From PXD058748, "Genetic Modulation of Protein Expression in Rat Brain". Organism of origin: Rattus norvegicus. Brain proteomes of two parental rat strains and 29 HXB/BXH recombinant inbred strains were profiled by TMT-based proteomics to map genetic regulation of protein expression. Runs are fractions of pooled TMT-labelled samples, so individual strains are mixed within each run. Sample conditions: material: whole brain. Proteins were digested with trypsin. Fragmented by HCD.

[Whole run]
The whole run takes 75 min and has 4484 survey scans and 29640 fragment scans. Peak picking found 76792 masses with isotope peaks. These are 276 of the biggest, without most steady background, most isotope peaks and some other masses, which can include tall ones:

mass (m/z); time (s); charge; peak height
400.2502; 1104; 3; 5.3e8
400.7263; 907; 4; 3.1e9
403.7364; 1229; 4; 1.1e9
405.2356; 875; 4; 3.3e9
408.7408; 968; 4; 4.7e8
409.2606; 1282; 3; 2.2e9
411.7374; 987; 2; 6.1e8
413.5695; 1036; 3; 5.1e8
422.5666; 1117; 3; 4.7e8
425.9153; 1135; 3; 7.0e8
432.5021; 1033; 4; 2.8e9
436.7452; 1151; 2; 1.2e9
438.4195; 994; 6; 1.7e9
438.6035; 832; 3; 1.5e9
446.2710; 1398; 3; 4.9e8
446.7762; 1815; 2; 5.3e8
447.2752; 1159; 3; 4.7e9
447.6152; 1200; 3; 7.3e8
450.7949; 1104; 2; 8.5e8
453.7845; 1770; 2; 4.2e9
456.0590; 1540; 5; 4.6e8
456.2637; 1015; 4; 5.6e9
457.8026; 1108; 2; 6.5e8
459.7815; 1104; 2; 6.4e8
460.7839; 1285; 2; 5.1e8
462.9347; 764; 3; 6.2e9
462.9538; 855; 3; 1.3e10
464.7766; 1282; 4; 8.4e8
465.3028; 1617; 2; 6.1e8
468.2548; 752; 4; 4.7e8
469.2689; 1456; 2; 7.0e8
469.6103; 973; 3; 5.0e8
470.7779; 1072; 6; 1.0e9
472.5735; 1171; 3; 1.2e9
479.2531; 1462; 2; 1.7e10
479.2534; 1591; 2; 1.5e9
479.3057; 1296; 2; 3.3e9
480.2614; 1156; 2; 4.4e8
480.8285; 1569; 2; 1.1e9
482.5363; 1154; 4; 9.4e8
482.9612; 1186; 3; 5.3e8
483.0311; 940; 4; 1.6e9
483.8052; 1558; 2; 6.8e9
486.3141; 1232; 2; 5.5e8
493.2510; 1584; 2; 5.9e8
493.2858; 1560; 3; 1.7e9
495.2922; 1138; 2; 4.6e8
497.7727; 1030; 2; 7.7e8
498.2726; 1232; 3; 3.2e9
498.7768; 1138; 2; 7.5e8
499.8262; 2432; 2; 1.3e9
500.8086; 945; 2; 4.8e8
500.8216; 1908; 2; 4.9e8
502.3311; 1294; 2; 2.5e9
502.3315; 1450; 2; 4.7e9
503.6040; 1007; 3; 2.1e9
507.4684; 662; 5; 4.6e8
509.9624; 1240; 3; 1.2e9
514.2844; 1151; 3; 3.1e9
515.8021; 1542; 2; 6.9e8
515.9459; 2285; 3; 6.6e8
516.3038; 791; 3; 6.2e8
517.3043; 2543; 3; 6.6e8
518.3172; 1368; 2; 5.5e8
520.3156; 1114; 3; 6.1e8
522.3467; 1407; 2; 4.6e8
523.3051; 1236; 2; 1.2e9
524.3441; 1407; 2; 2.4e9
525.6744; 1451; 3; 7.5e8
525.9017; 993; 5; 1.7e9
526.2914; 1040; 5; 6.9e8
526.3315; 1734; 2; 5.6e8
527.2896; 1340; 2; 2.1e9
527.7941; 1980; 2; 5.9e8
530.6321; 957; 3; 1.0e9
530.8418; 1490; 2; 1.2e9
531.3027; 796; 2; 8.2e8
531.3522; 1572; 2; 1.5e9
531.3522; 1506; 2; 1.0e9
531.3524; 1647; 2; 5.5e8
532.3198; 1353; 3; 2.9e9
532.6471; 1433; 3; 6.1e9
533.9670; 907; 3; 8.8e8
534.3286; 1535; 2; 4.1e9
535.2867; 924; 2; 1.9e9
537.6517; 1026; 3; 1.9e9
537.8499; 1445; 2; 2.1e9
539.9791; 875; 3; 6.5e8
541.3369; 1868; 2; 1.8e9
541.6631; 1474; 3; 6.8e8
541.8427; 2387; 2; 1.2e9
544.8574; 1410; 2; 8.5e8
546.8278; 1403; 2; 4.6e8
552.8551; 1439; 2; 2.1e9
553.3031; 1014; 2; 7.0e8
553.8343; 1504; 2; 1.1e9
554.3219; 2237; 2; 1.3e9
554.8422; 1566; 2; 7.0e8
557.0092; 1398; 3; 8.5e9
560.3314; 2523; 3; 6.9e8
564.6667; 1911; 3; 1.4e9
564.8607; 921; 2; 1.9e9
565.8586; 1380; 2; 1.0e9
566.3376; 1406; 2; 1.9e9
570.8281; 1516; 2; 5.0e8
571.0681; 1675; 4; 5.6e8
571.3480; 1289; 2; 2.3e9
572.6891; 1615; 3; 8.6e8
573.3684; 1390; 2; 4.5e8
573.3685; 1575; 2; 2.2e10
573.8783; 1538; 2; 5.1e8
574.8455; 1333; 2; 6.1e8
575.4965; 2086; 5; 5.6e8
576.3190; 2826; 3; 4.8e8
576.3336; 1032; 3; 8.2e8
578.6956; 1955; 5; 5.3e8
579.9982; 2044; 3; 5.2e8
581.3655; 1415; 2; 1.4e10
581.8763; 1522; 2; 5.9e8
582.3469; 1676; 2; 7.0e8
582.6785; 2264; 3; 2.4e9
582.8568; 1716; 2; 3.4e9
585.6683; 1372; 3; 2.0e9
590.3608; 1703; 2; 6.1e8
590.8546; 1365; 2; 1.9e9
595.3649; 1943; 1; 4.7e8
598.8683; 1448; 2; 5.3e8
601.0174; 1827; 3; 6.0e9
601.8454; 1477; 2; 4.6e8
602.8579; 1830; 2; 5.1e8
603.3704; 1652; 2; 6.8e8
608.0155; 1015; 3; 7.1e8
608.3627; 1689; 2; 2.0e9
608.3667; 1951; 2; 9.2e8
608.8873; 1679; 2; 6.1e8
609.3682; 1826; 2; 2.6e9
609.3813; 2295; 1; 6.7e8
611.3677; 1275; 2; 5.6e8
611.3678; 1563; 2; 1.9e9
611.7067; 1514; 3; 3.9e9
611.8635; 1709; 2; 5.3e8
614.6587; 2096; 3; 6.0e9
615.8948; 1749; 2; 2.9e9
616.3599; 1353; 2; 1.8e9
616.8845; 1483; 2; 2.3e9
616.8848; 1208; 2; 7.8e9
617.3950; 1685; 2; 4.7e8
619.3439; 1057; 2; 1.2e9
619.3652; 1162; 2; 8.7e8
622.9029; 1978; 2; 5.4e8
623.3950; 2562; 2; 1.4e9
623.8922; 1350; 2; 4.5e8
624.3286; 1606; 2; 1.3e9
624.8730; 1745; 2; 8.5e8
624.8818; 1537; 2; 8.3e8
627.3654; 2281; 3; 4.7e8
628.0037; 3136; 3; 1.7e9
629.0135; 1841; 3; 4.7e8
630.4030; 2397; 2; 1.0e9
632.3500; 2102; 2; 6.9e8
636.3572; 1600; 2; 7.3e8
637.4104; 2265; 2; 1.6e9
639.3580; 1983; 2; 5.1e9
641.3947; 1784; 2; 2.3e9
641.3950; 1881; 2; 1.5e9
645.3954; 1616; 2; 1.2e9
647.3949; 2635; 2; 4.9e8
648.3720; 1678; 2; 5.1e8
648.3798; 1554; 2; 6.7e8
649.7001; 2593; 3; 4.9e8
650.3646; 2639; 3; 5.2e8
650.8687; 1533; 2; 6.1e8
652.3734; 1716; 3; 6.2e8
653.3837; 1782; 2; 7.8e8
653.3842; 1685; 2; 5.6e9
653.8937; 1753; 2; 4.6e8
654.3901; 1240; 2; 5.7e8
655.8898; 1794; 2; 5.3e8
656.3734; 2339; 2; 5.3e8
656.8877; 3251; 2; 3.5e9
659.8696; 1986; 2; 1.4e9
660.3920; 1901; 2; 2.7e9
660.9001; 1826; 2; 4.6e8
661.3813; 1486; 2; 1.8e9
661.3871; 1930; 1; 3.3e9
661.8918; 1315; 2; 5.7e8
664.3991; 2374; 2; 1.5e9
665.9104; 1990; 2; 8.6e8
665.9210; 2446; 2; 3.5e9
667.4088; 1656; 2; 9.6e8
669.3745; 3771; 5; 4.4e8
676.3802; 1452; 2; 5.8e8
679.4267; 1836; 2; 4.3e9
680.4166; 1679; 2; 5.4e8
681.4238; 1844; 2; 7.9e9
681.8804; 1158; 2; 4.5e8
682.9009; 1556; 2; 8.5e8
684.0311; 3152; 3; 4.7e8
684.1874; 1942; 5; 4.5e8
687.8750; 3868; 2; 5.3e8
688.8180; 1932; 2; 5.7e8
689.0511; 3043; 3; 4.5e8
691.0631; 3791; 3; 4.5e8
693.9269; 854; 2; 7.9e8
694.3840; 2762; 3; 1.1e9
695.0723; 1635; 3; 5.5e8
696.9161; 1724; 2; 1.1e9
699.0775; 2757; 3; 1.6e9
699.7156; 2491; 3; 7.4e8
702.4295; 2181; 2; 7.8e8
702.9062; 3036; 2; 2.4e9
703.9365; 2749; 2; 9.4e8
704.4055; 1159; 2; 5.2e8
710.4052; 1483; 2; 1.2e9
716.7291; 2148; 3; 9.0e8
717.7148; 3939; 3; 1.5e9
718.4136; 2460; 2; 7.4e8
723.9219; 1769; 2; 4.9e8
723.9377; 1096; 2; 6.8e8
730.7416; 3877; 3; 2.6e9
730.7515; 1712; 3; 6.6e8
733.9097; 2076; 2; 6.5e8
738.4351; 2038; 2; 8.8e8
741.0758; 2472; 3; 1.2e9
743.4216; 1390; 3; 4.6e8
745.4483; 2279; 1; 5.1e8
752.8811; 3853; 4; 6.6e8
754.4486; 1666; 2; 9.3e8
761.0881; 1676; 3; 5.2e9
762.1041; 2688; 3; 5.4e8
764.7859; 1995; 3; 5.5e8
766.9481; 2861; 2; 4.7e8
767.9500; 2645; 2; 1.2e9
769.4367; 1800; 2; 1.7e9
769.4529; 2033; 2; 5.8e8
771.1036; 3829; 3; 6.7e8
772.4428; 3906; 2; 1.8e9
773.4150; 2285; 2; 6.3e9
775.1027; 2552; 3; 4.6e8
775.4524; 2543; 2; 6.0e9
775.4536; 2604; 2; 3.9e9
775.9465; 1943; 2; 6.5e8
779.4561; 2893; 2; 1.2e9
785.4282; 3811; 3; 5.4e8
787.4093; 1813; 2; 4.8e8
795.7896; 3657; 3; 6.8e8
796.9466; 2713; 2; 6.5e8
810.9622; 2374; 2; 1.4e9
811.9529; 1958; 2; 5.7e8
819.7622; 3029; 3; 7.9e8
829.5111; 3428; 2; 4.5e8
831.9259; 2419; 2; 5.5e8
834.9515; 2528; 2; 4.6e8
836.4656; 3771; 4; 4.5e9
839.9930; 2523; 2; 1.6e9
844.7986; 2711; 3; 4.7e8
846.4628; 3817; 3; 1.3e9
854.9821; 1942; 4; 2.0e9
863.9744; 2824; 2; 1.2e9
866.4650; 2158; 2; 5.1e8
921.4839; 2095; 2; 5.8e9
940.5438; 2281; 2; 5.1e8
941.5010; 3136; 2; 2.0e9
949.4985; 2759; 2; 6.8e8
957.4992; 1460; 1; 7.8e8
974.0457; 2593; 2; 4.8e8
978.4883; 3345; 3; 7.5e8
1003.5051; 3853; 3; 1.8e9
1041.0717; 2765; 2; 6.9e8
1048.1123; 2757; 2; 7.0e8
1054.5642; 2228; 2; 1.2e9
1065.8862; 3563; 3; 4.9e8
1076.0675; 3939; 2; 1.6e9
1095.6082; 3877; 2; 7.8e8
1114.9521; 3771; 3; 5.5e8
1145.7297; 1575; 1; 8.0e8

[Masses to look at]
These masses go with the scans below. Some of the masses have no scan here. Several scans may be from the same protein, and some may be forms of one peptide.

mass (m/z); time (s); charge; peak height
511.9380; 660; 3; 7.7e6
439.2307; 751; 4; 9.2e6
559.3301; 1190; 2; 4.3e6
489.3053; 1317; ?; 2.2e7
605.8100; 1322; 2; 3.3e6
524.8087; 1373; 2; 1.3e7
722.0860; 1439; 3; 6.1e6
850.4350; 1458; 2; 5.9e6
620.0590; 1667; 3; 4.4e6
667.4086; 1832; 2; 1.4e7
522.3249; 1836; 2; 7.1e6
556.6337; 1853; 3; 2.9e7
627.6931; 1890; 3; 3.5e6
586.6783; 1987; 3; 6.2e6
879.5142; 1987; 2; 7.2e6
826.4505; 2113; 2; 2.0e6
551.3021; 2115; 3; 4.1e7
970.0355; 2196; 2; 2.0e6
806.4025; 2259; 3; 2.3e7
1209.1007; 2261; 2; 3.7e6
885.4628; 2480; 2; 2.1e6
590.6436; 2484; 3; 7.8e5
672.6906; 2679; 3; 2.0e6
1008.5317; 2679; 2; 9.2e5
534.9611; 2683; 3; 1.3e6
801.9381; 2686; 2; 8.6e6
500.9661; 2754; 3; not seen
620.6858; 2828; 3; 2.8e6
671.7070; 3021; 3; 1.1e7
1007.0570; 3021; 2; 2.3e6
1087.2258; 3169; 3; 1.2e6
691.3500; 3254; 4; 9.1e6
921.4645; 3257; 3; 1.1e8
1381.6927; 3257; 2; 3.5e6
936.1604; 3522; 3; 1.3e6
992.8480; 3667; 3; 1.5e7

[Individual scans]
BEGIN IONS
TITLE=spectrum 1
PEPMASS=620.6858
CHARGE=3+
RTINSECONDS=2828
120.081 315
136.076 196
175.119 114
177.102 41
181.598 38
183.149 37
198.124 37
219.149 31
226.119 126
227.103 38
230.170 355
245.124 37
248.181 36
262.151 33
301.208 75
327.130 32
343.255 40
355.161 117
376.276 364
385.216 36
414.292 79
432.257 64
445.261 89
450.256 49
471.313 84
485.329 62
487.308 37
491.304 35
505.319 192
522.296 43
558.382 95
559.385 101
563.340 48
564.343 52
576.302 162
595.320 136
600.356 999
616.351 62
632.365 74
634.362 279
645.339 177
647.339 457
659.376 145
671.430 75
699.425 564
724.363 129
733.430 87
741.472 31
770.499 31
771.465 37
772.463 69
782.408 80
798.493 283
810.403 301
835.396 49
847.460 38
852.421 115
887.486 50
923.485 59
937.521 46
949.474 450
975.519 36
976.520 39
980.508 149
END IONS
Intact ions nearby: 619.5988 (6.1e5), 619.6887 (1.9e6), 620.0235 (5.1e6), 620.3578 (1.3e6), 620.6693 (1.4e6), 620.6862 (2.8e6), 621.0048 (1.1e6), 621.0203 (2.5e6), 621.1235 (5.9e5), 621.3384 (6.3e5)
Rank 1: (+229.16)-ALADVVIPQEYGISR, probability 99%
Source protein: Inositol hexakisphosphate and diphosphoinositol-pentakisphosphate kinase 1 (Ppip5k1, P0C644)
Identified fragments: Y immonium at 136.076 | y1 at 175.119 | int PQ-CO at 198.124 | int PQ at 226.119 | whole tag at 230.170 | y2-NH3 at 245.124 | y2 at 262.151 | b1 at 301.208 | int PQE at 355.161 | b2 at 414.292 | y4 at 432.257 | b3 at 485.329 | y5 at 595.320 | b4 at 600.356 | a5 at 671.430 | b5 at 699.425 | y6 at 724.363 | a6 at 770.499 | b6 at 798.493 | y7-NH3 at 835.396 | y7 at 852.421 | y8 at 949.474

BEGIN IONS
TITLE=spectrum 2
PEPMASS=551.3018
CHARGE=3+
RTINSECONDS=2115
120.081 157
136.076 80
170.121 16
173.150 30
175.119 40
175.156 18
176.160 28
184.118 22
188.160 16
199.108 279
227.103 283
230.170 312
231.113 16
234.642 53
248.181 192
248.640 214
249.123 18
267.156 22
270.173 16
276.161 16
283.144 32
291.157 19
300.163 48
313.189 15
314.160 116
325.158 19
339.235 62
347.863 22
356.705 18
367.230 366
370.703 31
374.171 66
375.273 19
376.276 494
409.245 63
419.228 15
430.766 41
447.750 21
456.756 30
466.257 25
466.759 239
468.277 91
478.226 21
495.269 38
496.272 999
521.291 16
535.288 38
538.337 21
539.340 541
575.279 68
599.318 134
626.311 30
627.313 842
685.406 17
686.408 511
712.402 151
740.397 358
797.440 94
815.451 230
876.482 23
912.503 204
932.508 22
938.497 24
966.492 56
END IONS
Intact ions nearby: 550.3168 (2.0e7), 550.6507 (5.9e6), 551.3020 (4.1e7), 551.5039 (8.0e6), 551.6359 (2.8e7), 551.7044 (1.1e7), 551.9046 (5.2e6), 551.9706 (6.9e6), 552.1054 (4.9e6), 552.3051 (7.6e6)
Rank 1: (+229.16)-HEMLPEFYK(+229.16), probability 99%
Source protein: Cullin-associated NEDD8-dissociated protein 1 (Cand1, P97536)
Identified fragments: F immonium at 120.081 | Y immonium at 136.076 | b1^2+ at 184.118 | int PE-CO at 199.108 | int PE at 227.103 | whole tag at 230.170 | b2^2+ at 248.640 | y2^2+ at 270.173 | b3^2+ at 314.160 | a1 at 339.235 | b1 at 367.230 | b4^2+ at 370.703 | int PEF at 374.171 | y1 at 376.276 | b5^2+ at 419.228 | y5-H2O^2+ at 447.750 | y5^2+ at 456.756 | a2 at 468.277 | b2 at 496.272 | y2 at 539.340 | a3 at 599.318 | b3 at 627.313 | y3 at 686.408 | a4 at 712.402 | b4 at 740.397 | y4-H2O at 797.440 | y4 at 815.451 | y5 at 912.503 | a6 at 938.497 | b6 at 966.492

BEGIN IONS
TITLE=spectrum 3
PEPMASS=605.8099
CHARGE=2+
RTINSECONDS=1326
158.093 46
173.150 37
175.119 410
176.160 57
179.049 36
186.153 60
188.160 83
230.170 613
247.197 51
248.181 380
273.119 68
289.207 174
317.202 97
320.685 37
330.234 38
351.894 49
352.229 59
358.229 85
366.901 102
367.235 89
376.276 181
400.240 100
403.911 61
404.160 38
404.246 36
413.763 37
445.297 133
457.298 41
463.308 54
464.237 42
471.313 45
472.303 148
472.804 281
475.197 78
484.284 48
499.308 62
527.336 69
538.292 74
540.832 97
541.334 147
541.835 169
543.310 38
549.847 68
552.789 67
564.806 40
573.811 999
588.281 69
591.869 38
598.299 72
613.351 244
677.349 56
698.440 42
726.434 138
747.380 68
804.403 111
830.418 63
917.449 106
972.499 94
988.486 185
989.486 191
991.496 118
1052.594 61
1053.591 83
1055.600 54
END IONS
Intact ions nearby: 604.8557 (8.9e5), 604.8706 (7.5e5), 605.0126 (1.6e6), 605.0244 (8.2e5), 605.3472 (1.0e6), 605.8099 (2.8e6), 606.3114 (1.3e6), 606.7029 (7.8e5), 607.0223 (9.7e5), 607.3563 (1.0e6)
Rank 1: (+229.16)-SM(+15.99)VNLMDR, probability 90%
Source protein: Calpain-1 catalytic subunit (Capn1, P97571)
Identified fragments: y1-NH3 at 158.093 | y1 at 175.119 | whole tag at 230.170 | y2-NH3 at 273.119 | a1 at 289.207 | b1 at 317.202 | b2-CH4SO at 400.240 | y3-NH3 at 404.160 | b2 at 464.237 | b3-CH4SO at 499.308 | precursor-CH4SO^2+ at 573.811 | b4-CH4SO at 613.351 | b4 at 677.349 | b5-CH4SO at 726.434 | y6 at 747.380 | y7-CH4SO at 830.418 | b7-CH4SO at 972.499

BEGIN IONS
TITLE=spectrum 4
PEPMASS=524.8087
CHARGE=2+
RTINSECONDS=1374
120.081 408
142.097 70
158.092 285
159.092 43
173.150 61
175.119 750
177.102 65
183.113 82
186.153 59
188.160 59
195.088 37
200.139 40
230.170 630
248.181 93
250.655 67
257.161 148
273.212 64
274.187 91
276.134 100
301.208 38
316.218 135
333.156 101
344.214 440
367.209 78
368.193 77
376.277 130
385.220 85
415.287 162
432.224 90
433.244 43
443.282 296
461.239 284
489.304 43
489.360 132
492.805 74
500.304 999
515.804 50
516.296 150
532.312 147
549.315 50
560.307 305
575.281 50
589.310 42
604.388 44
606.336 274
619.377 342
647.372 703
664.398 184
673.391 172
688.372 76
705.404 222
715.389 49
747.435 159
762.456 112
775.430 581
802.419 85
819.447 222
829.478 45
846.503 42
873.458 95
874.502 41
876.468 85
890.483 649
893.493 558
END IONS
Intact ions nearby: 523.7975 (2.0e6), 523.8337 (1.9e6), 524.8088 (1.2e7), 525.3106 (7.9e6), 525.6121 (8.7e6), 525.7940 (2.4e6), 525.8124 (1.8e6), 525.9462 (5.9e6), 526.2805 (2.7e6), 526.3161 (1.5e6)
Rank 1: (+229.16)-NVGFQVR, probability 99%
Source protein: ATP-dependent RNA helicase DHX30 (Dhx30, Q5BJS0)
Identified fragments: F immonium at 120.081 | y1-NH3 at 158.092 | y1 at 175.119 | whole tag at 230.170 | y2-NH3 at 257.161 | y2 at 274.187 | int FQ at 276.134 | a1 at 316.218 | int GFQ at 333.156 | b1 at 344.214 | y3-NH3 at 385.220 | a2 at 415.287 | int VGFQ at 432.224 | b2 at 443.282 | b3 at 500.304 | precursor-H2O^2+ at 515.804 | precursor-NH3^2+ at 516.296 | y4 at 549.315 | y5-NH3 at 589.310 | y5 at 606.336 | a4 at 619.377 | b4 at 647.372 | y6-NH3 at 688.372 | y6 at 705.404 | a5 at 747.435 | b5 at 775.430 | a6 at 846.503 | b6 at 874.502
Probably mixed in: (+229.16)-AC(+57.02)VIHGTDLK(+229.16)/3 at m/z 524.64, with y1 at 376.277 | b2 at 461.239 | y2 at 489.360 | b3 at 560.307 | y3 at 604.388 | b4 at 673.391 | y5 at 762.456

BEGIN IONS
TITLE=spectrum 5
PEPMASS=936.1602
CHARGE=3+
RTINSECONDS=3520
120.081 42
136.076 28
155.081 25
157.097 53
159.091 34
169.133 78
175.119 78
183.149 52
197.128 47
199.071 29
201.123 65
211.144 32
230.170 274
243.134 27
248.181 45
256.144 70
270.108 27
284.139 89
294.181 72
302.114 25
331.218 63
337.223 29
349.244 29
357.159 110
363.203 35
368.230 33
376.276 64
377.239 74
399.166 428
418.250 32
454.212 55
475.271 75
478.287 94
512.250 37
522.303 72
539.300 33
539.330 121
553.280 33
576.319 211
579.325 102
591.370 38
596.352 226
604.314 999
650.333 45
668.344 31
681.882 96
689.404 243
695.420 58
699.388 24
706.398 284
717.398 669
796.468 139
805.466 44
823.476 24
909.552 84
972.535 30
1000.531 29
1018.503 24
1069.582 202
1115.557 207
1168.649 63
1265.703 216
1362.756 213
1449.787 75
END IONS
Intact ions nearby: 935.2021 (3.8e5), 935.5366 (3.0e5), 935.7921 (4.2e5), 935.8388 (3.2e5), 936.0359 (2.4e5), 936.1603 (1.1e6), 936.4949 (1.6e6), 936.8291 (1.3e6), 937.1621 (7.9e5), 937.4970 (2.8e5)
Rank 1: (+229.16)-TSGEIPWDLESPPVC(+57.02)LTVGPGPIR, probability 99%
Source protein: Rho guanine nucleotide exchange factor 10-like protein (Arhgef10l, M0RBM9)
Identified fragments: int GP at 155.081 | int VG at 157.097 | W immonium at 159.091 | int PV-CO at 169.133 | y1 at 175.119 | int IP-CO at 183.149 | int PV at 197.128 | int TV at 201.123 | int IP at 211.144 | whole tag at 230.170 | int EI at 243.134 | int PW-CO at 256.144 | int PW at 284.139 | int PPV at 294.181 | int WD at 302.114 | b1 at 331.218 | int PVC(+57.02) at 357.159 | y3-NH3 at 368.230 | int PWD at 399.166 | b2 at 418.250 | int PPVC(+57.02) at 454.212 | b3 at 475.271 | int IPWD at 512.250 | y5-NH3 at 522.303 | y5 at 539.330 | y11-NH3^2+ at 576.319 | y6-NH3 at 579.325 | y6 at 596.352 | b4 at 604.314 | int PPVC(+57.02)LT at 668.344 | y13^2+ at 681.882 | a5 at 689.404 | y7 at 695.420 | b5-H2O at 699.388 | b5 at 717.398 | y8 at 796.468 | y9 at 909.552 | a7 at 972.535 | b7 at 1000.531 | y10 at 1069.582 | b8 at 1115.557 | y11 at 1168.649 | y12 at 1265.703 | y13 at 1362.756 | y14 at 1449.787

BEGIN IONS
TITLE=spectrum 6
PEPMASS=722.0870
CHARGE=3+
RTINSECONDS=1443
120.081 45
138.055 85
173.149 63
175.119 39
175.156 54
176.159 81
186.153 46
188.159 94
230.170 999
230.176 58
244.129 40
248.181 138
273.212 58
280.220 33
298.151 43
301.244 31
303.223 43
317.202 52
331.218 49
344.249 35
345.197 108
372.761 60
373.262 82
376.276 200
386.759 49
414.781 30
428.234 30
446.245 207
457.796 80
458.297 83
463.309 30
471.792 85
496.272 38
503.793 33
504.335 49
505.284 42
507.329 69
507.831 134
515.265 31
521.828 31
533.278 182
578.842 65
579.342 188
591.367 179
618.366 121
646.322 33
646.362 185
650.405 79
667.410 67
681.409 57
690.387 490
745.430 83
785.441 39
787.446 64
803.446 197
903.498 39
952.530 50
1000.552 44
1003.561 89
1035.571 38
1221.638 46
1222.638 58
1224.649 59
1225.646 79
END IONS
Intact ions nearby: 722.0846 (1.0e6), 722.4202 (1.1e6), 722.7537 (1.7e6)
Rank 1: (+229.16)-TDSLVTGTK(+229.16)PDSQK(+229.16), probability 99%
Source protein: Leucine rich repeats and calponin homology domain containing 2 (Lrch2, A0ABK0LZI9)
Identified fragments: whole tag at 230.170 | a1 at 303.223 | b1 at 331.218 | y1 at 376.276 | b2-H2O at 428.234 | b2 at 446.245 | y2 at 504.335 | a3 at 505.284 | b3-H2O at 515.265 | b3 at 533.278 | y3 at 591.367 | a4 at 618.366 | b4 at 646.362 | b9^2+ at 681.409 | b5 at 745.430 | y5-H2O at 785.441 | b11^2+ at 787.446 | y5 at 803.446 | b7 at 903.498

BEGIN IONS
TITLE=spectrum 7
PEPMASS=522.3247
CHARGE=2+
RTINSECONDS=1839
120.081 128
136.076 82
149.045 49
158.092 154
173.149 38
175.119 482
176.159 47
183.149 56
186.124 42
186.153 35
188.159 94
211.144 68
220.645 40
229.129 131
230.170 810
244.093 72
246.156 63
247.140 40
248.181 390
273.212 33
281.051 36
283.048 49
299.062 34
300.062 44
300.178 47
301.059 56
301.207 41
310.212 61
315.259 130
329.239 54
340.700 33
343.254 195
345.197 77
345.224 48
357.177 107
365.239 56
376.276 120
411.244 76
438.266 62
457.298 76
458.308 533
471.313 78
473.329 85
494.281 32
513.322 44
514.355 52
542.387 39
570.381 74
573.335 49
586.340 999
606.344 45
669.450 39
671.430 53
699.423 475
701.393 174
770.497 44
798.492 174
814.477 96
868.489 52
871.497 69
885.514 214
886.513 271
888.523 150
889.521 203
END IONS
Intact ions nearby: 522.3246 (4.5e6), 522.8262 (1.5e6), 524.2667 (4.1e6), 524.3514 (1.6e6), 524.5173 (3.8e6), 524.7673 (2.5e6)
Rank 1: (+229.16)-IQDLVAR, probability 99%
Source protein: Pleckstrin homology domain-containing family O member 1 (Plekho1, Q5BJM5)
Identified fragments: y1-NH3 at 158.092 | y1 at 175.119 | y2-NH3 at 229.129 | whole tag at 230.170 | int QD at 244.093 | y2 at 246.156 | a1 at 315.259 | b1 at 343.254 | y3 at 345.224 | int QDL at 357.177 | y4 at 458.308 | b2 at 471.313 | precursor-H2O^2+ at 513.322 | y5 at 573.335 | b3 at 586.340 | a4 at 671.430 | b4 at 699.423 | y6 at 701.393 | a5 at 770.497 | b5 at 798.492

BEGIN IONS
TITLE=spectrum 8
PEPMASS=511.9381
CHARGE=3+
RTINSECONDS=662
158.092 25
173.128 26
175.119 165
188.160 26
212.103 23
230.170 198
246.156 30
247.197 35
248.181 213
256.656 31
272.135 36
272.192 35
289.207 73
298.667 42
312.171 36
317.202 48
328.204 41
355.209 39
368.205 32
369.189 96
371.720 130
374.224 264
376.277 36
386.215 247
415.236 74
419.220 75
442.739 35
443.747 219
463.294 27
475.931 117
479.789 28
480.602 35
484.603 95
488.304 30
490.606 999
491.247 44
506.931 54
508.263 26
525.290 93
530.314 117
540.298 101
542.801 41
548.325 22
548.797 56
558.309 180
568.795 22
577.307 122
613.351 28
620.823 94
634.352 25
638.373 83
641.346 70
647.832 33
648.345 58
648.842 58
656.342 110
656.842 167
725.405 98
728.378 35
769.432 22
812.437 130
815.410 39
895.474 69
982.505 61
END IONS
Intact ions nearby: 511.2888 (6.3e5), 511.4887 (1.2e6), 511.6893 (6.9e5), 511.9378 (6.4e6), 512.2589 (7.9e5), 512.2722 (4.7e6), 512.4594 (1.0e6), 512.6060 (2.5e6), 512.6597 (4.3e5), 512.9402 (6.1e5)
Rank 1: (+229.16)-SGPSM(+15.99)SSLRPNR, probability 98%
Source protein: Elongation factor 1-delta (Eef1d, A0A8I6GJH3)
Identified fragments: y1-NH3 at 158.092 | y1 at 175.119 | whole tag at 230.170 | y2-NH3 at 272.135 | a1 at 289.207 | b1 at 317.202 | y5^2+ at 328.204 | y3-H2O at 368.205 | y3-NH3 at 369.189 | y6^2+ at 371.720 | b2 at 374.224 | y3 at 386.215 | y7^2+ at 415.236 | precursor-CH4SO^3+ at 490.606 | y4-NH3 at 525.290 | a4 at 530.314 | b4-H2O at 540.298 | b4 at 558.309 | y5-NH3 at 638.373 | b5-CH4SO at 641.346 | y6-NH3 at 725.405 | b6-CH4SO at 728.378 | y7-NH3 at 812.437 | b7-CH4SO at 815.410

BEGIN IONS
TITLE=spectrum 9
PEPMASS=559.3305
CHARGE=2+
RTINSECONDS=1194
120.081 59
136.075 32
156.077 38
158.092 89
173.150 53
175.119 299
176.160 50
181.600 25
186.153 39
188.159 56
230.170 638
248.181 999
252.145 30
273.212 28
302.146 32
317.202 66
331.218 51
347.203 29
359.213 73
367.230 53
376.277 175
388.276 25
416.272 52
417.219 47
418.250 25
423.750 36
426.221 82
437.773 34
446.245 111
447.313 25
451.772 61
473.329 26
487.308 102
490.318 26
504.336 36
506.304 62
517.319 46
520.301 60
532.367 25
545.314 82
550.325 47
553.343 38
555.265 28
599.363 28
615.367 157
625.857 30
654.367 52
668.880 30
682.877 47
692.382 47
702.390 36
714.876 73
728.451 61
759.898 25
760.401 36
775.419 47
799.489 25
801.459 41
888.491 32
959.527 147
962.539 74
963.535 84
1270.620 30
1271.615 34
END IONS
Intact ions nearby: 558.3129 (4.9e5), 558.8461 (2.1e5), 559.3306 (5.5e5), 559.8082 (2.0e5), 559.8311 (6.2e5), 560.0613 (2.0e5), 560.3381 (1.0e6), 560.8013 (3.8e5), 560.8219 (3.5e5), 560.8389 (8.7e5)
Rank 1: (+229.16)-SVAQLAGSR, probability 99%
Source protein: Pleckstrin homology domain-containing family O member 1 (Plekho1, Q5BJM5)
Identified fragments: y1-NH3 at 158.092 | y1 at 175.119 | whole tag at 230.170 | y3-NH3 at 302.146 | b1 at 317.202 | a2 at 388.276 | b2 at 416.272 | b3 at 487.308 | precursor-H2O^2+ at 550.325 | b4 at 615.367 | y7 at 702.390 | b5 at 728.451 | b6 at 799.489 | y8 at 801.459

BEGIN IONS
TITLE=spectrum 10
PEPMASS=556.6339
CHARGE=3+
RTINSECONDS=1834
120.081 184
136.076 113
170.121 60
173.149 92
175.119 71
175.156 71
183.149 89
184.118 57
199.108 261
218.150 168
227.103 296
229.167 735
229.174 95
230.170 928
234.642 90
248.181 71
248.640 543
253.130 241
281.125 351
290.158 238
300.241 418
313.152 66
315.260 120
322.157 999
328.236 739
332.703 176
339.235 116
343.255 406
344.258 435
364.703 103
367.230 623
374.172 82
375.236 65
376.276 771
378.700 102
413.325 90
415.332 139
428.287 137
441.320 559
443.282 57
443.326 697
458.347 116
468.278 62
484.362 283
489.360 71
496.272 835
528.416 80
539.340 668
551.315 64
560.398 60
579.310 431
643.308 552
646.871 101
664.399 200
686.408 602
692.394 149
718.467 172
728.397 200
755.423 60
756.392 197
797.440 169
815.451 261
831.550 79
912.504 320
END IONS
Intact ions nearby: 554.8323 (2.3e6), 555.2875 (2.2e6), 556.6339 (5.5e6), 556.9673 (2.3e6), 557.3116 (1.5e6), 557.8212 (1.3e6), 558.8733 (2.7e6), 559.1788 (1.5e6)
Against scan 2, the neutral mass is about 16.00 Da heavier. Recurring here: that scan's b1^2+, b2, b2^2+, y1, y2, y3, y4 and y5. Shifted by that mass, divided by the ion's charge: that scan's b3 to 643.308, b3^2+ to 322.157, b4 to 756.392, b4^2+ to 378.700.
Rank 1: (+229.16)-HEM(+15.99)LPEFYK(+229.16), probability 99%
Source protein: Cullin-associated NEDD8-dissociated protein 1 (Cand1, P97536)
Identified fragments: F immonium at 120.081 | Y immonium at 136.076 | b1^2+ at 184.118 | int PE-CO at 199.108 | int PE at 227.103 | whole tag at 230.170 | b2^2+ at 248.640 | b3-H2O^2+ at 313.152 | b3^2+ at 322.157 | a1 at 339.235 | b1 at 367.230 | int PEF at 374.172 | y1 at 376.276 | b4^2+ at 378.700 | a2 at 468.278 | b2 at 496.272 | y2 at 539.340 | b3-CH4SO at 579.310 | b3 at 643.308 | y3 at 686.408 | b4-CH4SO at 692.394 | a4 at 728.397 | b4 at 756.392 | y4-H2O at 797.440 | y4 at 815.451 | y5 at 912.504

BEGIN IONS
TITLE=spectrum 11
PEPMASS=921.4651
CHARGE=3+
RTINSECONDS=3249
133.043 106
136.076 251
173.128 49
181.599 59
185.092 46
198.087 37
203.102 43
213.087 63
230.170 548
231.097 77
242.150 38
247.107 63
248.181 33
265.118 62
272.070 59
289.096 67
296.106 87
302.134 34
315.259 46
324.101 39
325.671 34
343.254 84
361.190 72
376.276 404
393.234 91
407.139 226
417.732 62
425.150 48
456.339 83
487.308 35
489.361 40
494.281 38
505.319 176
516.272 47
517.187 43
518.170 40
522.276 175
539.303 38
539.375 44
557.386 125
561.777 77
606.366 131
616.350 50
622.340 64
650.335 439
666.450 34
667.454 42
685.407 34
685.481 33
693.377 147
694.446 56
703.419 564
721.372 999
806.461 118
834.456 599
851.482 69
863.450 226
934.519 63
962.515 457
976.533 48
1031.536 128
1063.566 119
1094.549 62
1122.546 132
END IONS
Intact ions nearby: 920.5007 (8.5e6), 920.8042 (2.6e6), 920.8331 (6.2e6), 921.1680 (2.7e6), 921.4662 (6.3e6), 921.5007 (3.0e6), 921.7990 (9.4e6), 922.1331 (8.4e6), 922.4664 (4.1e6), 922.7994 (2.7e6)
Rank 1: (+229.16)-YEQAIQC(+57.02)YTEAISLC(+57.02)PTEK(+229.16), probability 99%
Source protein: Mitochondrial import receptor subunit TOM70 (Tomm70, Q75Q39)
Identified fragments: C(cam) immonium at 133.043 | Y immonium at 136.076 | int TE-CO at 203.102 | int TE-H2O at 213.087 | whole tag at 230.170 | int TE at 231.097 | int IQ at 242.150 | int YT-H2O at 247.107 | int YT at 265.118 | int QC(+57.02) at 289.096 | int C(+57.02)Y-CO at 296.106 | int TEA at 302.134 | int C(+57.02)Y at 324.101 | y1 at 376.276 | b1 at 393.234 | int C(+57.02)YT-H2O at 407.139 | int C(+57.02)YT at 425.150 | y2-H2O at 487.308 | a2 at 494.281 | y2 at 505.319 | b2 at 522.276 | y3 at 606.366 | a3 at 622.340 | b3 at 650.335 | y4-H2O at 685.407 | a4 at 693.377 | y4 at 703.419 | b4 at 721.372 | a5 at 806.461 | b5 at 834.456 | y5 at 863.450 | a6 at 934.519 | b6 at 962.515 | y6 at 976.533 | y7 at 1063.566 | a7 at 1094.549 | b7 at 1122.546

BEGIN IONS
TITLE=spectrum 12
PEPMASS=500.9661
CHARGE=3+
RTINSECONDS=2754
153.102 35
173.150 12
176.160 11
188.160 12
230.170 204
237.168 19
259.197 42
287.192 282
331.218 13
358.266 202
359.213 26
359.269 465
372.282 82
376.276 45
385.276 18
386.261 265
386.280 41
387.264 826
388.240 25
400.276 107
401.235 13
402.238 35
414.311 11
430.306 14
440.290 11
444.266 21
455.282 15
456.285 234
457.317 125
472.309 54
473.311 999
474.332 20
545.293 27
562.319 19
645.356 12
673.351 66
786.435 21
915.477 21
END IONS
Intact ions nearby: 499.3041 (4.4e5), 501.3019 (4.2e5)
Rank 1: (+229.16)-EWQLELPK(+229.16), probability 90%
Source protein: Transient receptor potential cation channel subfamily M member 3 (Trpm3, A0A8I6ALW5)
Identified fragments: whole tag at 230.170 | y2^2+ at 237.168 | a1 at 331.218 | y1-H2O at 358.266 | b1 at 359.213 | y1 at 376.276 | b2 at 545.293 | a3 at 645.356 | b3 at 673.351 | b4 at 786.435 | b5 at 915.477

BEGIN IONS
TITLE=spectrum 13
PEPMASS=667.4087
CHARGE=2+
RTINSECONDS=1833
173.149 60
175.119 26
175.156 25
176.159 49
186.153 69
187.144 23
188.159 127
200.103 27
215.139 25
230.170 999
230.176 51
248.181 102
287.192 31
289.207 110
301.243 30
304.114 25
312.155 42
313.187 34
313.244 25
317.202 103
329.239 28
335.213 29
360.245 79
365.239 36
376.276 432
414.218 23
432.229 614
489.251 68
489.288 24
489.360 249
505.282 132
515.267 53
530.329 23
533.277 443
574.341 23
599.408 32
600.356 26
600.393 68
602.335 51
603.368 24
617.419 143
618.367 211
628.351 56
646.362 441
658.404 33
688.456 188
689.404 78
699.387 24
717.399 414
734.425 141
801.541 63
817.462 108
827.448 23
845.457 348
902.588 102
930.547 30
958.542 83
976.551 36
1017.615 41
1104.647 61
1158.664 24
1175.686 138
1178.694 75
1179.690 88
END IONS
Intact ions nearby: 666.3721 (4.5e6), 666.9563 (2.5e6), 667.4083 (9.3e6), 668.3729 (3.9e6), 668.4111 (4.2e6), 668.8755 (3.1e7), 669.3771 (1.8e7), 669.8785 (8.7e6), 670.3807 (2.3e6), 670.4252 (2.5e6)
Rank 1: (+229.16)-SDTLAQLK(+229.16), probability 99%
Source protein: Queuine tRNA-ribosyltransferase accessory subunit 2 (Qtrt2, A0A1W2Q6P4)
Identified fragments: int TL-CO at 187.144 | int AQ at 200.103 | int TL at 215.139 | whole tag at 230.170 | a1 at 289.207 | int LAQ at 313.187 | b1 at 317.202 | y1 at 376.276 | b2-H2O at 414.218 | b2 at 432.229 | y2 at 489.360 | a3 at 505.282 | b3-H2O at 515.267 | b3 at 533.277 | y3-H2O at 599.408 | y3-NH3 at 600.393 | y3 at 617.419 | a4 at 618.367 | b4-H2O at 628.351 | b4 at 646.362 | precursor-H2O^2+ at 658.404 | y4 at 688.456 | a5 at 689.404 | b5-H2O at 699.387 | b5 at 717.399 | y5 at 801.541 | a6 at 817.462 | b6-H2O at 827.448 | b6 at 845.457 | y6 at 902.588 | a7 at 930.547 | b7 at 958.542 | y7 at 1017.615

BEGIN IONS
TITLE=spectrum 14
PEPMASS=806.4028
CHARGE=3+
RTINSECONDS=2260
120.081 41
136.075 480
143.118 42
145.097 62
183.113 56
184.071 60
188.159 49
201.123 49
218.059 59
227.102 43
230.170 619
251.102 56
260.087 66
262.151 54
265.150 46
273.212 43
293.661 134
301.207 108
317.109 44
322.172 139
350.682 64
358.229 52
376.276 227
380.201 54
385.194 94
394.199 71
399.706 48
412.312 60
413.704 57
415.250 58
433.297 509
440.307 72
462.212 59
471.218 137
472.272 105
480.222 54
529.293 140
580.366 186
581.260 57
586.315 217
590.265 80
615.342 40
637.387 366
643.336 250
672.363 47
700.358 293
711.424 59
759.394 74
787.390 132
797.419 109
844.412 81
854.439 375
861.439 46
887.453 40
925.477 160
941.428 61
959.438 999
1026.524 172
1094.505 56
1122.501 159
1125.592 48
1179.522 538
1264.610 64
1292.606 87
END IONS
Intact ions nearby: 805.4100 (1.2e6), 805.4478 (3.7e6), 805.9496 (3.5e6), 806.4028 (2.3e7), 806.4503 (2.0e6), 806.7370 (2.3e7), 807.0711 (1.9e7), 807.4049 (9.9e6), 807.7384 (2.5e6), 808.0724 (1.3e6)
Rank 1: (+229.16)-AGGGGGGGSGDYGLVTAGC(+57.02)GFGK(+229.16), probability 99%
Source protein: Protein phosphatase (Pptc7, A6J1A7)
Identified fragments: F immonium at 120.081 | Y immonium at 136.075 | int VT-H2O at 183.113 | int VT at 201.123 | int GC(+57.02) at 218.059 | whole tag at 230.170 | int SGD at 260.087 | a1 at 273.212 | b1 at 301.207 | int GSGD at 317.109 | b2 at 358.229 | y1 at 376.276 | b3 at 415.250 | y2 at 433.297 | b4 at 472.272 | b5 at 529.293 | y3 at 580.366 | b6 at 586.315 | a7 at 615.342 | y4 at 637.387 | b7 at 643.336 | a8 at 672.363 | b8 at 700.358 | a9 at 759.394 | b9 at 787.390 | y5 at 797.419 | b10 at 844.412 | y6 at 854.439 | y7 at 925.477 | b11-H2O at 941.428 | b11 at 959.438 | y8 at 1026.524 | a12 at 1094.505 | b12 at 1122.501 | y9 at 1125.592 | b13 at 1179.522 | a14 at 1264.610 | b14 at 1292.606

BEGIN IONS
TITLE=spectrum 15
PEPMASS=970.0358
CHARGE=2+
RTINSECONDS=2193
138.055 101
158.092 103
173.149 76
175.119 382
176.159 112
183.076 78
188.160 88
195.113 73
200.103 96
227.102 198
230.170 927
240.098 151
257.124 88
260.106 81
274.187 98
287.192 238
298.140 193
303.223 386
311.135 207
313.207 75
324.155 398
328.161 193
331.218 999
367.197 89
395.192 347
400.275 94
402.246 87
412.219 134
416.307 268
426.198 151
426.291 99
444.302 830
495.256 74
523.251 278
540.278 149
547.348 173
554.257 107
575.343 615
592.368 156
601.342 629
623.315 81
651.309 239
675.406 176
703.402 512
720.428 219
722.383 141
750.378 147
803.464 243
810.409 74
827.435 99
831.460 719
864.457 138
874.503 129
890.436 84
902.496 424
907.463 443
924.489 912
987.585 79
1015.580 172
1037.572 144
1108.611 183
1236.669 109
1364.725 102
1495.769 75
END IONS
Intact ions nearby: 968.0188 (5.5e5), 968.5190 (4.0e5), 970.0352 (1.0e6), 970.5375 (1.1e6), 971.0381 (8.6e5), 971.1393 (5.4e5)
Rank 1: (+229.16)-TLMQQALPPEAQQVR, probability 99%
Source protein: Golgi associated, gamma adaptin ear containing, ARF binding protein 1 (Gga1, A0A8I6GLY6)
Identified fragments: y1-NH3 at 158.092 | y1 at 175.119 | int PP at 195.113 | int QA at 200.103 | int PE at 227.102 | whole tag at 230.170 | int QQ at 257.124 | int MQ at 260.106 | y2 at 274.187 | int PEA at 298.140 | a1 at 303.223 | int PPE at 324.155 | int QQA at 328.161 | b1 at 331.218 | int PPEA at 395.192 | y3 at 402.246 | a2 at 416.307 | int PEAQ at 426.198 | b2-H2O at 426.291 | b2 at 444.302 | int PPEAQ at 523.251 | a3 at 547.348 | int PEAQQ at 554.257 | b3 at 575.343 | y5 at 601.342 | int PPEAQQ at 651.309 | a4 at 675.406 | b4 at 703.402 | a5 at 803.464 | y7-NH3 at 810.409 | y7 at 827.435 | b5 at 831.460 | a6 at 874.503 | b6 at 902.496 | y8-NH3 at 907.463 | y8 at 924.489 | a7 at 987.585 | b7 at 1015.580 | y9 at 1037.572 | y10 at 1108.611 | y11 at 1236.669 | y12 at 1364.725 | y13 at 1495.769

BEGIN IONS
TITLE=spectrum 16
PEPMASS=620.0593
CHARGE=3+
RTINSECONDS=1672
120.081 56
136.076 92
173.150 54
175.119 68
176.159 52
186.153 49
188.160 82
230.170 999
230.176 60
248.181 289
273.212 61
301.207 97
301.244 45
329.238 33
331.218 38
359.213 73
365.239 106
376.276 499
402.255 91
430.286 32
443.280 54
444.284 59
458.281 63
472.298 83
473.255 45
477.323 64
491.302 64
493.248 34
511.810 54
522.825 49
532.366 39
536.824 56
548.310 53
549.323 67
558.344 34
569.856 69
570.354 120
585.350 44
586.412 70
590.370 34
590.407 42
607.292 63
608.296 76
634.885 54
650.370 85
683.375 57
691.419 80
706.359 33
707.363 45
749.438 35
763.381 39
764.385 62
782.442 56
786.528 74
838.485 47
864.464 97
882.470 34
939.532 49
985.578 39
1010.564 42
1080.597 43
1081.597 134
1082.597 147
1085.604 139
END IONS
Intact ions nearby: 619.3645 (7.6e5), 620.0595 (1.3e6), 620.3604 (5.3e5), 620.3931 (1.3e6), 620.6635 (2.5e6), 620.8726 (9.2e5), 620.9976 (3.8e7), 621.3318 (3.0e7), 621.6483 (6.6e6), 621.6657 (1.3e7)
Rank 1: (+229.16)-ENIK(+229.16)EPVITK(+229.16), probability 99%
Source protein: Protein kintoun (Dnaaf2, Q5FVL7)
Identified fragments: whole tag at 230.170 | a1 at 331.218 | b1 at 359.213 | y1 at 376.276 | b4^2+ at 472.298 | b2 at 473.255 | y2 at 477.323 | b5^2+ at 536.824 | a3 at 558.344 | b6^2+ at 585.350 | y3 at 590.407 | b7^2+ at 634.885 | b8^2+ at 691.419 | y5 at 786.528

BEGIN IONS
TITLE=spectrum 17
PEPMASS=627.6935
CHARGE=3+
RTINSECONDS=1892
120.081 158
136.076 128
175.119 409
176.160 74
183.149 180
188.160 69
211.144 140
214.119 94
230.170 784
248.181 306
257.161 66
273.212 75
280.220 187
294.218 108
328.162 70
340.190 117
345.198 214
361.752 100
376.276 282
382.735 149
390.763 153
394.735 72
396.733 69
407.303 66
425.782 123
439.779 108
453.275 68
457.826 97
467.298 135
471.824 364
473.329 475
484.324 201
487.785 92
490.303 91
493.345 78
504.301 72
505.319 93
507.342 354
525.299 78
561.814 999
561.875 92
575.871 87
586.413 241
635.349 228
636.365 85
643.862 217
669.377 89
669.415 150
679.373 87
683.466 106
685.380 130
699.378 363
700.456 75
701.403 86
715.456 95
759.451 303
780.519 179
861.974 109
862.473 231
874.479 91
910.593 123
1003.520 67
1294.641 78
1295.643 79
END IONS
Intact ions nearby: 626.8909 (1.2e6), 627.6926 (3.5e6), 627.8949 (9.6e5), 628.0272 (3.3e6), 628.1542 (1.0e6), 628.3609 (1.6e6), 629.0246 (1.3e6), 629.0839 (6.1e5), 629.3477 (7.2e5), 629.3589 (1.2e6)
Rank 1: (+229.16)-K(+229.16)YQEDFQPLVR, probability 99%
Source protein: Queuine tRNA-ribosyltransferase accessory subunit 2 (Qtrt2, A0A1W2Q6P4)
Identified fragments: F immonium at 120.081 | Y immonium at 136.076 | y1 at 175.119 | whole tag at 230.170 | y2-NH3 at 257.161 | b1^2+ at 294.218 | b3^2+ at 439.779 | y4-NH3 at 467.298 | y4 at 484.324 | b4^2+ at 504.301 | b5^2+ at 561.814 | b6^2+ at 635.349 | b7^2+ at 699.378 | y6 at 759.451 | y7 at 874.479 | y8 at 1003.520 | y10 at 1294.641 | y10 13C at 1295.643

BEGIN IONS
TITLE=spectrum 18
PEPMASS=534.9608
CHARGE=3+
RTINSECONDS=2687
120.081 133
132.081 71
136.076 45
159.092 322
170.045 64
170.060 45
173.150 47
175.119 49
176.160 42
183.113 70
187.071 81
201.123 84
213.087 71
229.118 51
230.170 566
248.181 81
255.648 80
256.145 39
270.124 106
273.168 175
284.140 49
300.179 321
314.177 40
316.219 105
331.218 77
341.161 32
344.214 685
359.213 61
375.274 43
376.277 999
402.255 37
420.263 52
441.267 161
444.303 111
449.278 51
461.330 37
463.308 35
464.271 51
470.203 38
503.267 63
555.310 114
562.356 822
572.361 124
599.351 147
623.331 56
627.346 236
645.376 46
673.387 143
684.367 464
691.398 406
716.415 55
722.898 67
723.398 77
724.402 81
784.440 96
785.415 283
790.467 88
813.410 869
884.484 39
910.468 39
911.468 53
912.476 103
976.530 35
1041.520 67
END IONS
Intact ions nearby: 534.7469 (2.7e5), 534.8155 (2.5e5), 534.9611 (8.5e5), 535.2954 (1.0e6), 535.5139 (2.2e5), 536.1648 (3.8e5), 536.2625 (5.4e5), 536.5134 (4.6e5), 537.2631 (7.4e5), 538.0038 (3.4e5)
Rank 1: (+229.16)-NPWGEVEWK(+229.16), probability 99%
Source protein: Calpain-1 catalytic subunit (Capn1, P97571)
Identified fragments: W immonium at 159.092 | int GE at 187.071 | int EV-CO at 201.123 | int EV at 229.118 | whole tag at 230.170 | int PW-CO at 256.145 | y2-NH3^2+ at 273.168 | int PW at 284.140 | a1 at 316.219 | int PWG at 341.161 | b1 at 344.214 | y1 at 376.277 | b2 at 441.267 | int PWGE at 470.203 | y2 at 562.356 | a3 at 599.351 | b3 at 627.346 | y3-H2O at 673.387 | b4 at 684.367 | y3 at 691.398 | a5 at 785.415 | y4 at 790.467 | b5 at 813.410 | a6 at 884.484 | b6 at 912.476 | y6 at 976.530 | b7 at 1041.520

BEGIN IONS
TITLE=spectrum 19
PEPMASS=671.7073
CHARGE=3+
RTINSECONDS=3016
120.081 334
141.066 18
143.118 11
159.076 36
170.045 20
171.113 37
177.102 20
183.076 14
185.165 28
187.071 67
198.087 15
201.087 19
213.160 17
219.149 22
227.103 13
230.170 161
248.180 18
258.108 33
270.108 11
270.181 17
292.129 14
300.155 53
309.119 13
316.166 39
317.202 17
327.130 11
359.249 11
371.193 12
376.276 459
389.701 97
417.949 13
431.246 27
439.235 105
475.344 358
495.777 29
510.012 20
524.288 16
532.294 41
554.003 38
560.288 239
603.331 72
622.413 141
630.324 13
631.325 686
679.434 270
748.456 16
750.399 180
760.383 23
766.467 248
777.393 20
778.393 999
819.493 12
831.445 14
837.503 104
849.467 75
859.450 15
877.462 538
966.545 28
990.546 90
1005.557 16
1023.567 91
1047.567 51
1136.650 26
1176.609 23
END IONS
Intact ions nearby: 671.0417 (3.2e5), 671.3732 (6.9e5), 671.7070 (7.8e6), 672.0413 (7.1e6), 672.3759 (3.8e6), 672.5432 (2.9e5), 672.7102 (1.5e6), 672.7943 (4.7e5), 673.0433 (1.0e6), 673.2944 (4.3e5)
Rank 1: (+229.16)-SGGEAFVLGEASGFVK(+229.16), probability 99%
Source protein: Sorting nexin (Snx18, D3ZZ38)
Identified fragments: F immonium at 120.081 | int AS-H2O at 141.066 | int LG-CO at 143.118 | int AS at 159.076 | int LG at 171.113 | int EA-H2O at 183.076 | int VL-CO at 185.165 | int GE at 187.071 | int EA at 201.087 | int VL at 213.160 | whole tag at 230.170 | int GEA at 258.108 | int VLG at 270.181 | int SGF at 292.129 | int LGE at 300.155 | b1 at 317.202 | y1-NH3 at 359.249 | int LGEA at 371.193 | y1 at 376.276 | b3 at 431.246 | y2 at 475.344 | a4 at 532.294 | b4 at 560.288 | a5 at 603.331 | y3 at 622.413 | b5 at 631.325 | y4 at 679.434 | y5-H2O at 748.456 | a6 at 750.399 | b6-H2O at 760.383 | y5 at 766.467 | b6 at 778.393 | y6-H2O at 819.493 | y6 at 837.503 | a7 at 849.467 | b7-H2O at 859.450 | b7 at 877.462 | y7 at 966.545 | b8 at 990.546 | y8-H2O at 1005.557 | y8 at 1023.567 | b9 at 1047.567 | y9 at 1136.650 | b10 at 1176.609

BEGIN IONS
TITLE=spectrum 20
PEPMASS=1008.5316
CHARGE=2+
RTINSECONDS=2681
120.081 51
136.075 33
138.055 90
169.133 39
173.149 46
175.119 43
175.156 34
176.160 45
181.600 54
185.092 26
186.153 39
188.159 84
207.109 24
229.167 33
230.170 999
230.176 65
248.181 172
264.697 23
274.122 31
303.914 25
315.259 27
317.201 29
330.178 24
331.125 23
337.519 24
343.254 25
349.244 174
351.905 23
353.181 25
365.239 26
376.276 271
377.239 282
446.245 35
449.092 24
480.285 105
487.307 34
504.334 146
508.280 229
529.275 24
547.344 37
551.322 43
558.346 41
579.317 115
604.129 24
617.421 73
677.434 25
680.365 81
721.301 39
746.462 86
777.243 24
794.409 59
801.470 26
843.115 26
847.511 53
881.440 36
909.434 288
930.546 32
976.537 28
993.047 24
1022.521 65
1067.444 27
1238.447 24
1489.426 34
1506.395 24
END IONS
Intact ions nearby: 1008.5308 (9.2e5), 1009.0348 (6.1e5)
Rank 1: (+229.16)-FMATNDLM(+15.99)TELQK(+229.16), probability 99%
Source protein: Cullin-associated NEDD8-dissociated protein 1 (Cand1, P97536)
Identified fragments: F immonium at 120.081 | whole tag at 230.170 | int TND at 331.125 | a1 at 349.244 | y1 at 376.276 | b1 at 377.239 | a2 at 480.285 | y2-NH3 at 487.307 | y2 at 504.334 | b2 at 508.280 | a3 at 551.322 | b3 at 579.317 | y3 at 617.421 | b4 at 680.365 | y4 at 746.462 | b5 at 794.409 | y5 at 847.511 | a6 at 881.440 | b6 at 909.434 | y6-CH4SO at 930.546 | y6-H2O at 976.537 | b7 at 1022.521

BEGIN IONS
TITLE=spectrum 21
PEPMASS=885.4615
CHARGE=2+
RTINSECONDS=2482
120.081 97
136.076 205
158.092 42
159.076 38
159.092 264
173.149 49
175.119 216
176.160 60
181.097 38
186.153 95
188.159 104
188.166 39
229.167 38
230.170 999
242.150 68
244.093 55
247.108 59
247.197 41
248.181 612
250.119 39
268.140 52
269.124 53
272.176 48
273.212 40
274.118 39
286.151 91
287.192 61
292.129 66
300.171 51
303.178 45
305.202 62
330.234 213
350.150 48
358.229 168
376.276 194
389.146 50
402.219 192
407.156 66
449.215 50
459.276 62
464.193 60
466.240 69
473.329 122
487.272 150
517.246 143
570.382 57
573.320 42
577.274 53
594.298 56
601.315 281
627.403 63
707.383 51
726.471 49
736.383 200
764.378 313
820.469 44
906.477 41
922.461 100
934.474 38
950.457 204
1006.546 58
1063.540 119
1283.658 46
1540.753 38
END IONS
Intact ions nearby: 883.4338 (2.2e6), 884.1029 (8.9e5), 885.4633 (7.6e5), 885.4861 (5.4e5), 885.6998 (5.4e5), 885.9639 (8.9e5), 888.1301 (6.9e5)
Rank 1: (+229.16)-QENYWLIQYQR, probability 99%
Source protein: E3 ubiquitin-protein ligase LRSAM1 (Lrsam1, A0A8I6AEY5)
Identified fragments: Y immonium at 136.076 | y1-NH3 at 158.092 | W immonium at 159.092 | y1 at 175.119 | whole tag at 230.170 | int IQ at 242.150 | int EN at 244.093 | int WL-CO at 272.176 | y2-NH3 at 286.151 | int QY at 292.129 | int WL at 300.171 | y2 at 303.178 | a1 at 330.234 | int YW at 350.150 | b1 at 358.229 | int ENY-H2O at 389.146 | int ENY at 407.156 | y3-NH3 at 449.215 | a2 at 459.276 | int NYW at 464.193 | y3 at 466.240 | b2 at 487.272 | a3 at 573.320 | y4-NH3 at 577.274 | y4 at 594.298 | b3 at 601.315 | y5 at 707.383 | a4 at 736.383 | b4 at 764.378 | y6 at 820.469 | a5 at 922.461 | b5 at 950.457 | y7 at 1006.546 | b6 at 1063.540 | y9 at 1283.658

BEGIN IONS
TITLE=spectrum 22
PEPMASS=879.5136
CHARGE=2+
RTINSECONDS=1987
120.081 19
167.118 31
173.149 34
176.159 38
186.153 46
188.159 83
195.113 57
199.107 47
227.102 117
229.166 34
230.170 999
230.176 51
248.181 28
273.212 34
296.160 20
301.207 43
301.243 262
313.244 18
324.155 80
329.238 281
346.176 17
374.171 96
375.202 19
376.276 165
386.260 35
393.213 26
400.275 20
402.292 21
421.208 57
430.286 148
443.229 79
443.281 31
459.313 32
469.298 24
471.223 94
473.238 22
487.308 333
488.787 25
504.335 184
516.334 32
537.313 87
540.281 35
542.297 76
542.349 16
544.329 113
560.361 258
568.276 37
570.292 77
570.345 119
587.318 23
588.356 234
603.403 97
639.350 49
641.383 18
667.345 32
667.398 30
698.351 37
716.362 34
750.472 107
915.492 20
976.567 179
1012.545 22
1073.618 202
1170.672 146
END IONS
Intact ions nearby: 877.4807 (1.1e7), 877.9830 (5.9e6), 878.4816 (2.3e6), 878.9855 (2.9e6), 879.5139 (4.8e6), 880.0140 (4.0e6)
Rank 1: (+229.16)-VTGTPPPEFVQK(+229.16), probability 99%
Source protein: Mitogen-activated protein kinase 12 (Mapk12, Q63538)
Identified fragments: F immonium at 120.081 | int PP-CO at 167.118 | int PP at 195.113 | int TP at 199.107 | int PE at 227.102 | whole tag at 230.170 | int TPP at 296.160 | a1 at 301.243 | int PPE at 324.155 | b1 at 329.238 | int PEF at 374.171 | int FVQ at 375.202 | y1 at 376.276 | int TPPP at 393.213 | a2 at 402.292 | int PPPE at 421.208 | b2 at 430.286 | a3 at 459.313 | b3-H2O at 469.298 | int PPEF at 471.223 | int PEFV at 473.238 | b3 at 487.308 | y6^2+ at 488.787 | y2 at 504.335 | y7^2+ at 537.313 | a4 at 560.361 | int PPPEF at 568.276 | int PPEFV at 570.292 | b4-H2O at 570.345 | b4 at 588.356 | y3 at 603.403 | int PPPEFV at 667.345 | b5-H2O at 667.398 | int PPEFVQ at 698.351 | y4 at 750.472 | y6 at 976.567 | y7 at 1073.618 | y8 at 1170.672

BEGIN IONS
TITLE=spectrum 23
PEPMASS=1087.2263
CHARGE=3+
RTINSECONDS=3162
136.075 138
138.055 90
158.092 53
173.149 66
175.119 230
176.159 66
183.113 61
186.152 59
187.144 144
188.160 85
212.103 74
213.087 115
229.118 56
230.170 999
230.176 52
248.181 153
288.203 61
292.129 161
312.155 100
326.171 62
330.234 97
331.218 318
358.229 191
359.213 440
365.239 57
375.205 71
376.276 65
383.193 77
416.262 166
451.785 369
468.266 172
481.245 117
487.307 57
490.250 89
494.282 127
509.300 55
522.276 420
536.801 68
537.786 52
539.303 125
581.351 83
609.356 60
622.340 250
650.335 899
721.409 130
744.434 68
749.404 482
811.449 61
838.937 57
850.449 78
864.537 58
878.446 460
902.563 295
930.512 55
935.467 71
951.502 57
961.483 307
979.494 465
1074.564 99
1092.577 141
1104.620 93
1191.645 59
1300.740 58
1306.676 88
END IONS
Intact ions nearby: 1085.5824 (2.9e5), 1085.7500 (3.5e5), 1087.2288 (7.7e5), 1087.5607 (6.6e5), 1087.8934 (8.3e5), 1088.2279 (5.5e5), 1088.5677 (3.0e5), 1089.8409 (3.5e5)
Rank 1: (+229.16)-EYQVETIVDTLC(+57.02)TNM(+15.99)LSDK(+229.16)EQLR, probability 99%
Source protein: Cullin-associated NEDD8-dissociated protein 1 (Cand1, P97536)
Identified fragments: Y immonium at 136.075 | y1-NH3 at 158.092 | y1 at 175.119 | int VE at 229.118 | whole tag at 230.170 | y2 at 288.203 | int YQ at 292.129 | a1 at 331.218 | b1 at 359.213 | y3 at 416.262 | y5^2+ at 451.785 | int K(+229.16)E at 487.307 | a2 at 494.282 | y6^2+ at 509.300 | b2 at 522.276 | y8^2+ at 609.356 | a3 at 622.340 | b3 at 650.335 | a4 at 721.409 | b4 at 749.404 | a5 at 850.449 | b5 at 878.446 | y5 at 902.563 | a6 at 951.502 | b6-H2O at 961.483 | b6 at 979.494 | b7-H2O at 1074.564 | b7 at 1092.577 | y7 at 1104.620 | b8 at 1191.645 | y9-CH4SO at 1300.740 | b9 at 1306.676

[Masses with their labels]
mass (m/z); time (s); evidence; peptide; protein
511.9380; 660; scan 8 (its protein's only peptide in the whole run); (+229.16)-SGPSM(+15.99)SSLRPNR; Eef1d (rests on one peptide)
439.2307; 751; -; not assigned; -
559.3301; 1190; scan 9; (+229.16)-SVAQLAGSR; Plekho1
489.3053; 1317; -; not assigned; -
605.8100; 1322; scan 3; (+229.16)-SM(+15.99)VNLMDR; Capn1
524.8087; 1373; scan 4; (+229.16)-NVGFQVR; Dhx30
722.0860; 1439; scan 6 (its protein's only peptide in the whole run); (+229.16)-TDSLVTGTK(+229.16)PDSQK(+229.16); Lrch2 (rests on one peptide)
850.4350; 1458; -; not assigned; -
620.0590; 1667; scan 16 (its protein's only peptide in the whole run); (+229.16)-ENIK(+229.16)EPVITK(+229.16); Dnaaf2 (rests on one peptide)
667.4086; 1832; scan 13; (+229.16)-SDTLAQLK(+229.16); Qtrt2
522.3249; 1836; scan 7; (+229.16)-IQDLVAR; Plekho1
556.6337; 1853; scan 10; (+229.16)-HEM(+15.99)LPEFYK(+229.16); Cand1
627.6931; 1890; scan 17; (+229.16)-K(+229.16)YQEDFQPLVR; Qtrt2
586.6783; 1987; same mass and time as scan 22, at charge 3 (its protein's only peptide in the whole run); (+229.16)-VTGTPPPEFVQK(+229.16); Mapk12 (rests on one peptide)
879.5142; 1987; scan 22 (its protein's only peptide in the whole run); (+229.16)-VTGTPPPEFVQK(+229.16); Mapk12 (rests on one peptide)
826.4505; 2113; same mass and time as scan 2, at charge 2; (+229.16)-HEMLPEFYK(+229.16); Cand1
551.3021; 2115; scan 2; (+229.16)-HEMLPEFYK(+229.16); Cand1
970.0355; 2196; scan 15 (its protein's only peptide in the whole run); (+229.16)-TLMQQALPPEAQQVR; Gga1 (rests on one peptide)
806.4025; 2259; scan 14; (+229.16)-AGGGGGGGSGDYGLVTAGC(+57.02)GFGK(+229.16); Pptc7
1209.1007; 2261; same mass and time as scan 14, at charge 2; (+229.16)-AGGGGGGGSGDYGLVTAGC(+57.02)GFGK(+229.16); Pptc7
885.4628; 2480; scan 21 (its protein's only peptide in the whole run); (+229.16)-QENYWLIQYQR; Lrsam1 (rests on one peptide)
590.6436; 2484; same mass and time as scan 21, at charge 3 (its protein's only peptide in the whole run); (+229.16)-QENYWLIQYQR; Lrsam1 (rests on one peptide)
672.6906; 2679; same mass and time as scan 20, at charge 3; (+229.16)-FMATNDLM(+15.99)TELQK(+229.16); Cand1
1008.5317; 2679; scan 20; (+229.16)-FMATNDLM(+15.99)TELQK(+229.16); Cand1
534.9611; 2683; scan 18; (+229.16)-NPWGEVEWK(+229.16); Capn1
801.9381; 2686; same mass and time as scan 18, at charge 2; (+229.16)-NPWGEVEWK(+229.16); Capn1
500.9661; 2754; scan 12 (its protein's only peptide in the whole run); (+229.16)-EWQLELPK(+229.16); Trpm3 (rests on one peptide)
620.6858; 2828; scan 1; (+229.16)-ALADVVIPQEYGISR; Ppip5k1
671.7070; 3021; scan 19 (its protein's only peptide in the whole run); (+229.16)-SGGEAFVLGEASGFVK(+229.16); Snx18 (rests on one peptide)
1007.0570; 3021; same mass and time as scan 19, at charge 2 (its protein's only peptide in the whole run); (+229.16)-SGGEAFVLGEASGFVK(+229.16); Snx18 (rests on one peptide)
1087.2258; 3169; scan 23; (+229.16)-EYQVETIVDTLC(+57.02)TNM(+15.99)LSDK(+229.16)EQLR; Cand1
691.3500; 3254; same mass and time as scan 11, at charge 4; (+229.16)-YEQAIQC(+57.02)YTEAISLC(+57.02)PTEK(+229.16); Tomm70
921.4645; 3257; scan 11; (+229.16)-YEQAIQC(+57.02)YTEAISLC(+57.02)PTEK(+229.16); Tomm70
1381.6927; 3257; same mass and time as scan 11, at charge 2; (+229.16)-YEQAIQC(+57.02)YTEAISLC(+57.02)PTEK(+229.16); Tomm70
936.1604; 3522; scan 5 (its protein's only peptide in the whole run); (+229.16)-TSGEIPWDLESPPVC(+57.02)LTVGPGPIR; Arhgef10l (rests on one peptide)
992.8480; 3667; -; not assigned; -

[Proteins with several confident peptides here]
- Scans 2, 10, 20 and 23: 3 peptides of Cullin-associated NEDD8-dissociated protein 1 (Cand1, P97536). These scans cover residues 24-36, 81-103 and 365-373 of its 1230 residues.
- Scans 3 and 18: 2 peptides of Calpain-1 catalytic subunit (Capn1, P97571). These scans cover residues 296-304 and 591-598 of its 713 residues.
- Scans 7 and 9: 2 peptides of Pleckstrin homology domain-containing family O member 1 (Plekho1, Q5BJM5). These scans cover residues 213-221 and 307-313 of its 408 residues.
- Scans 13 and 17: 2 peptides of Queuine tRNA-ribosyltransferase accessory subunit 2 (Qtrt2, A0A1W2Q6P4). These scans cover residues 353-363 and 414-421 of its 429 residues.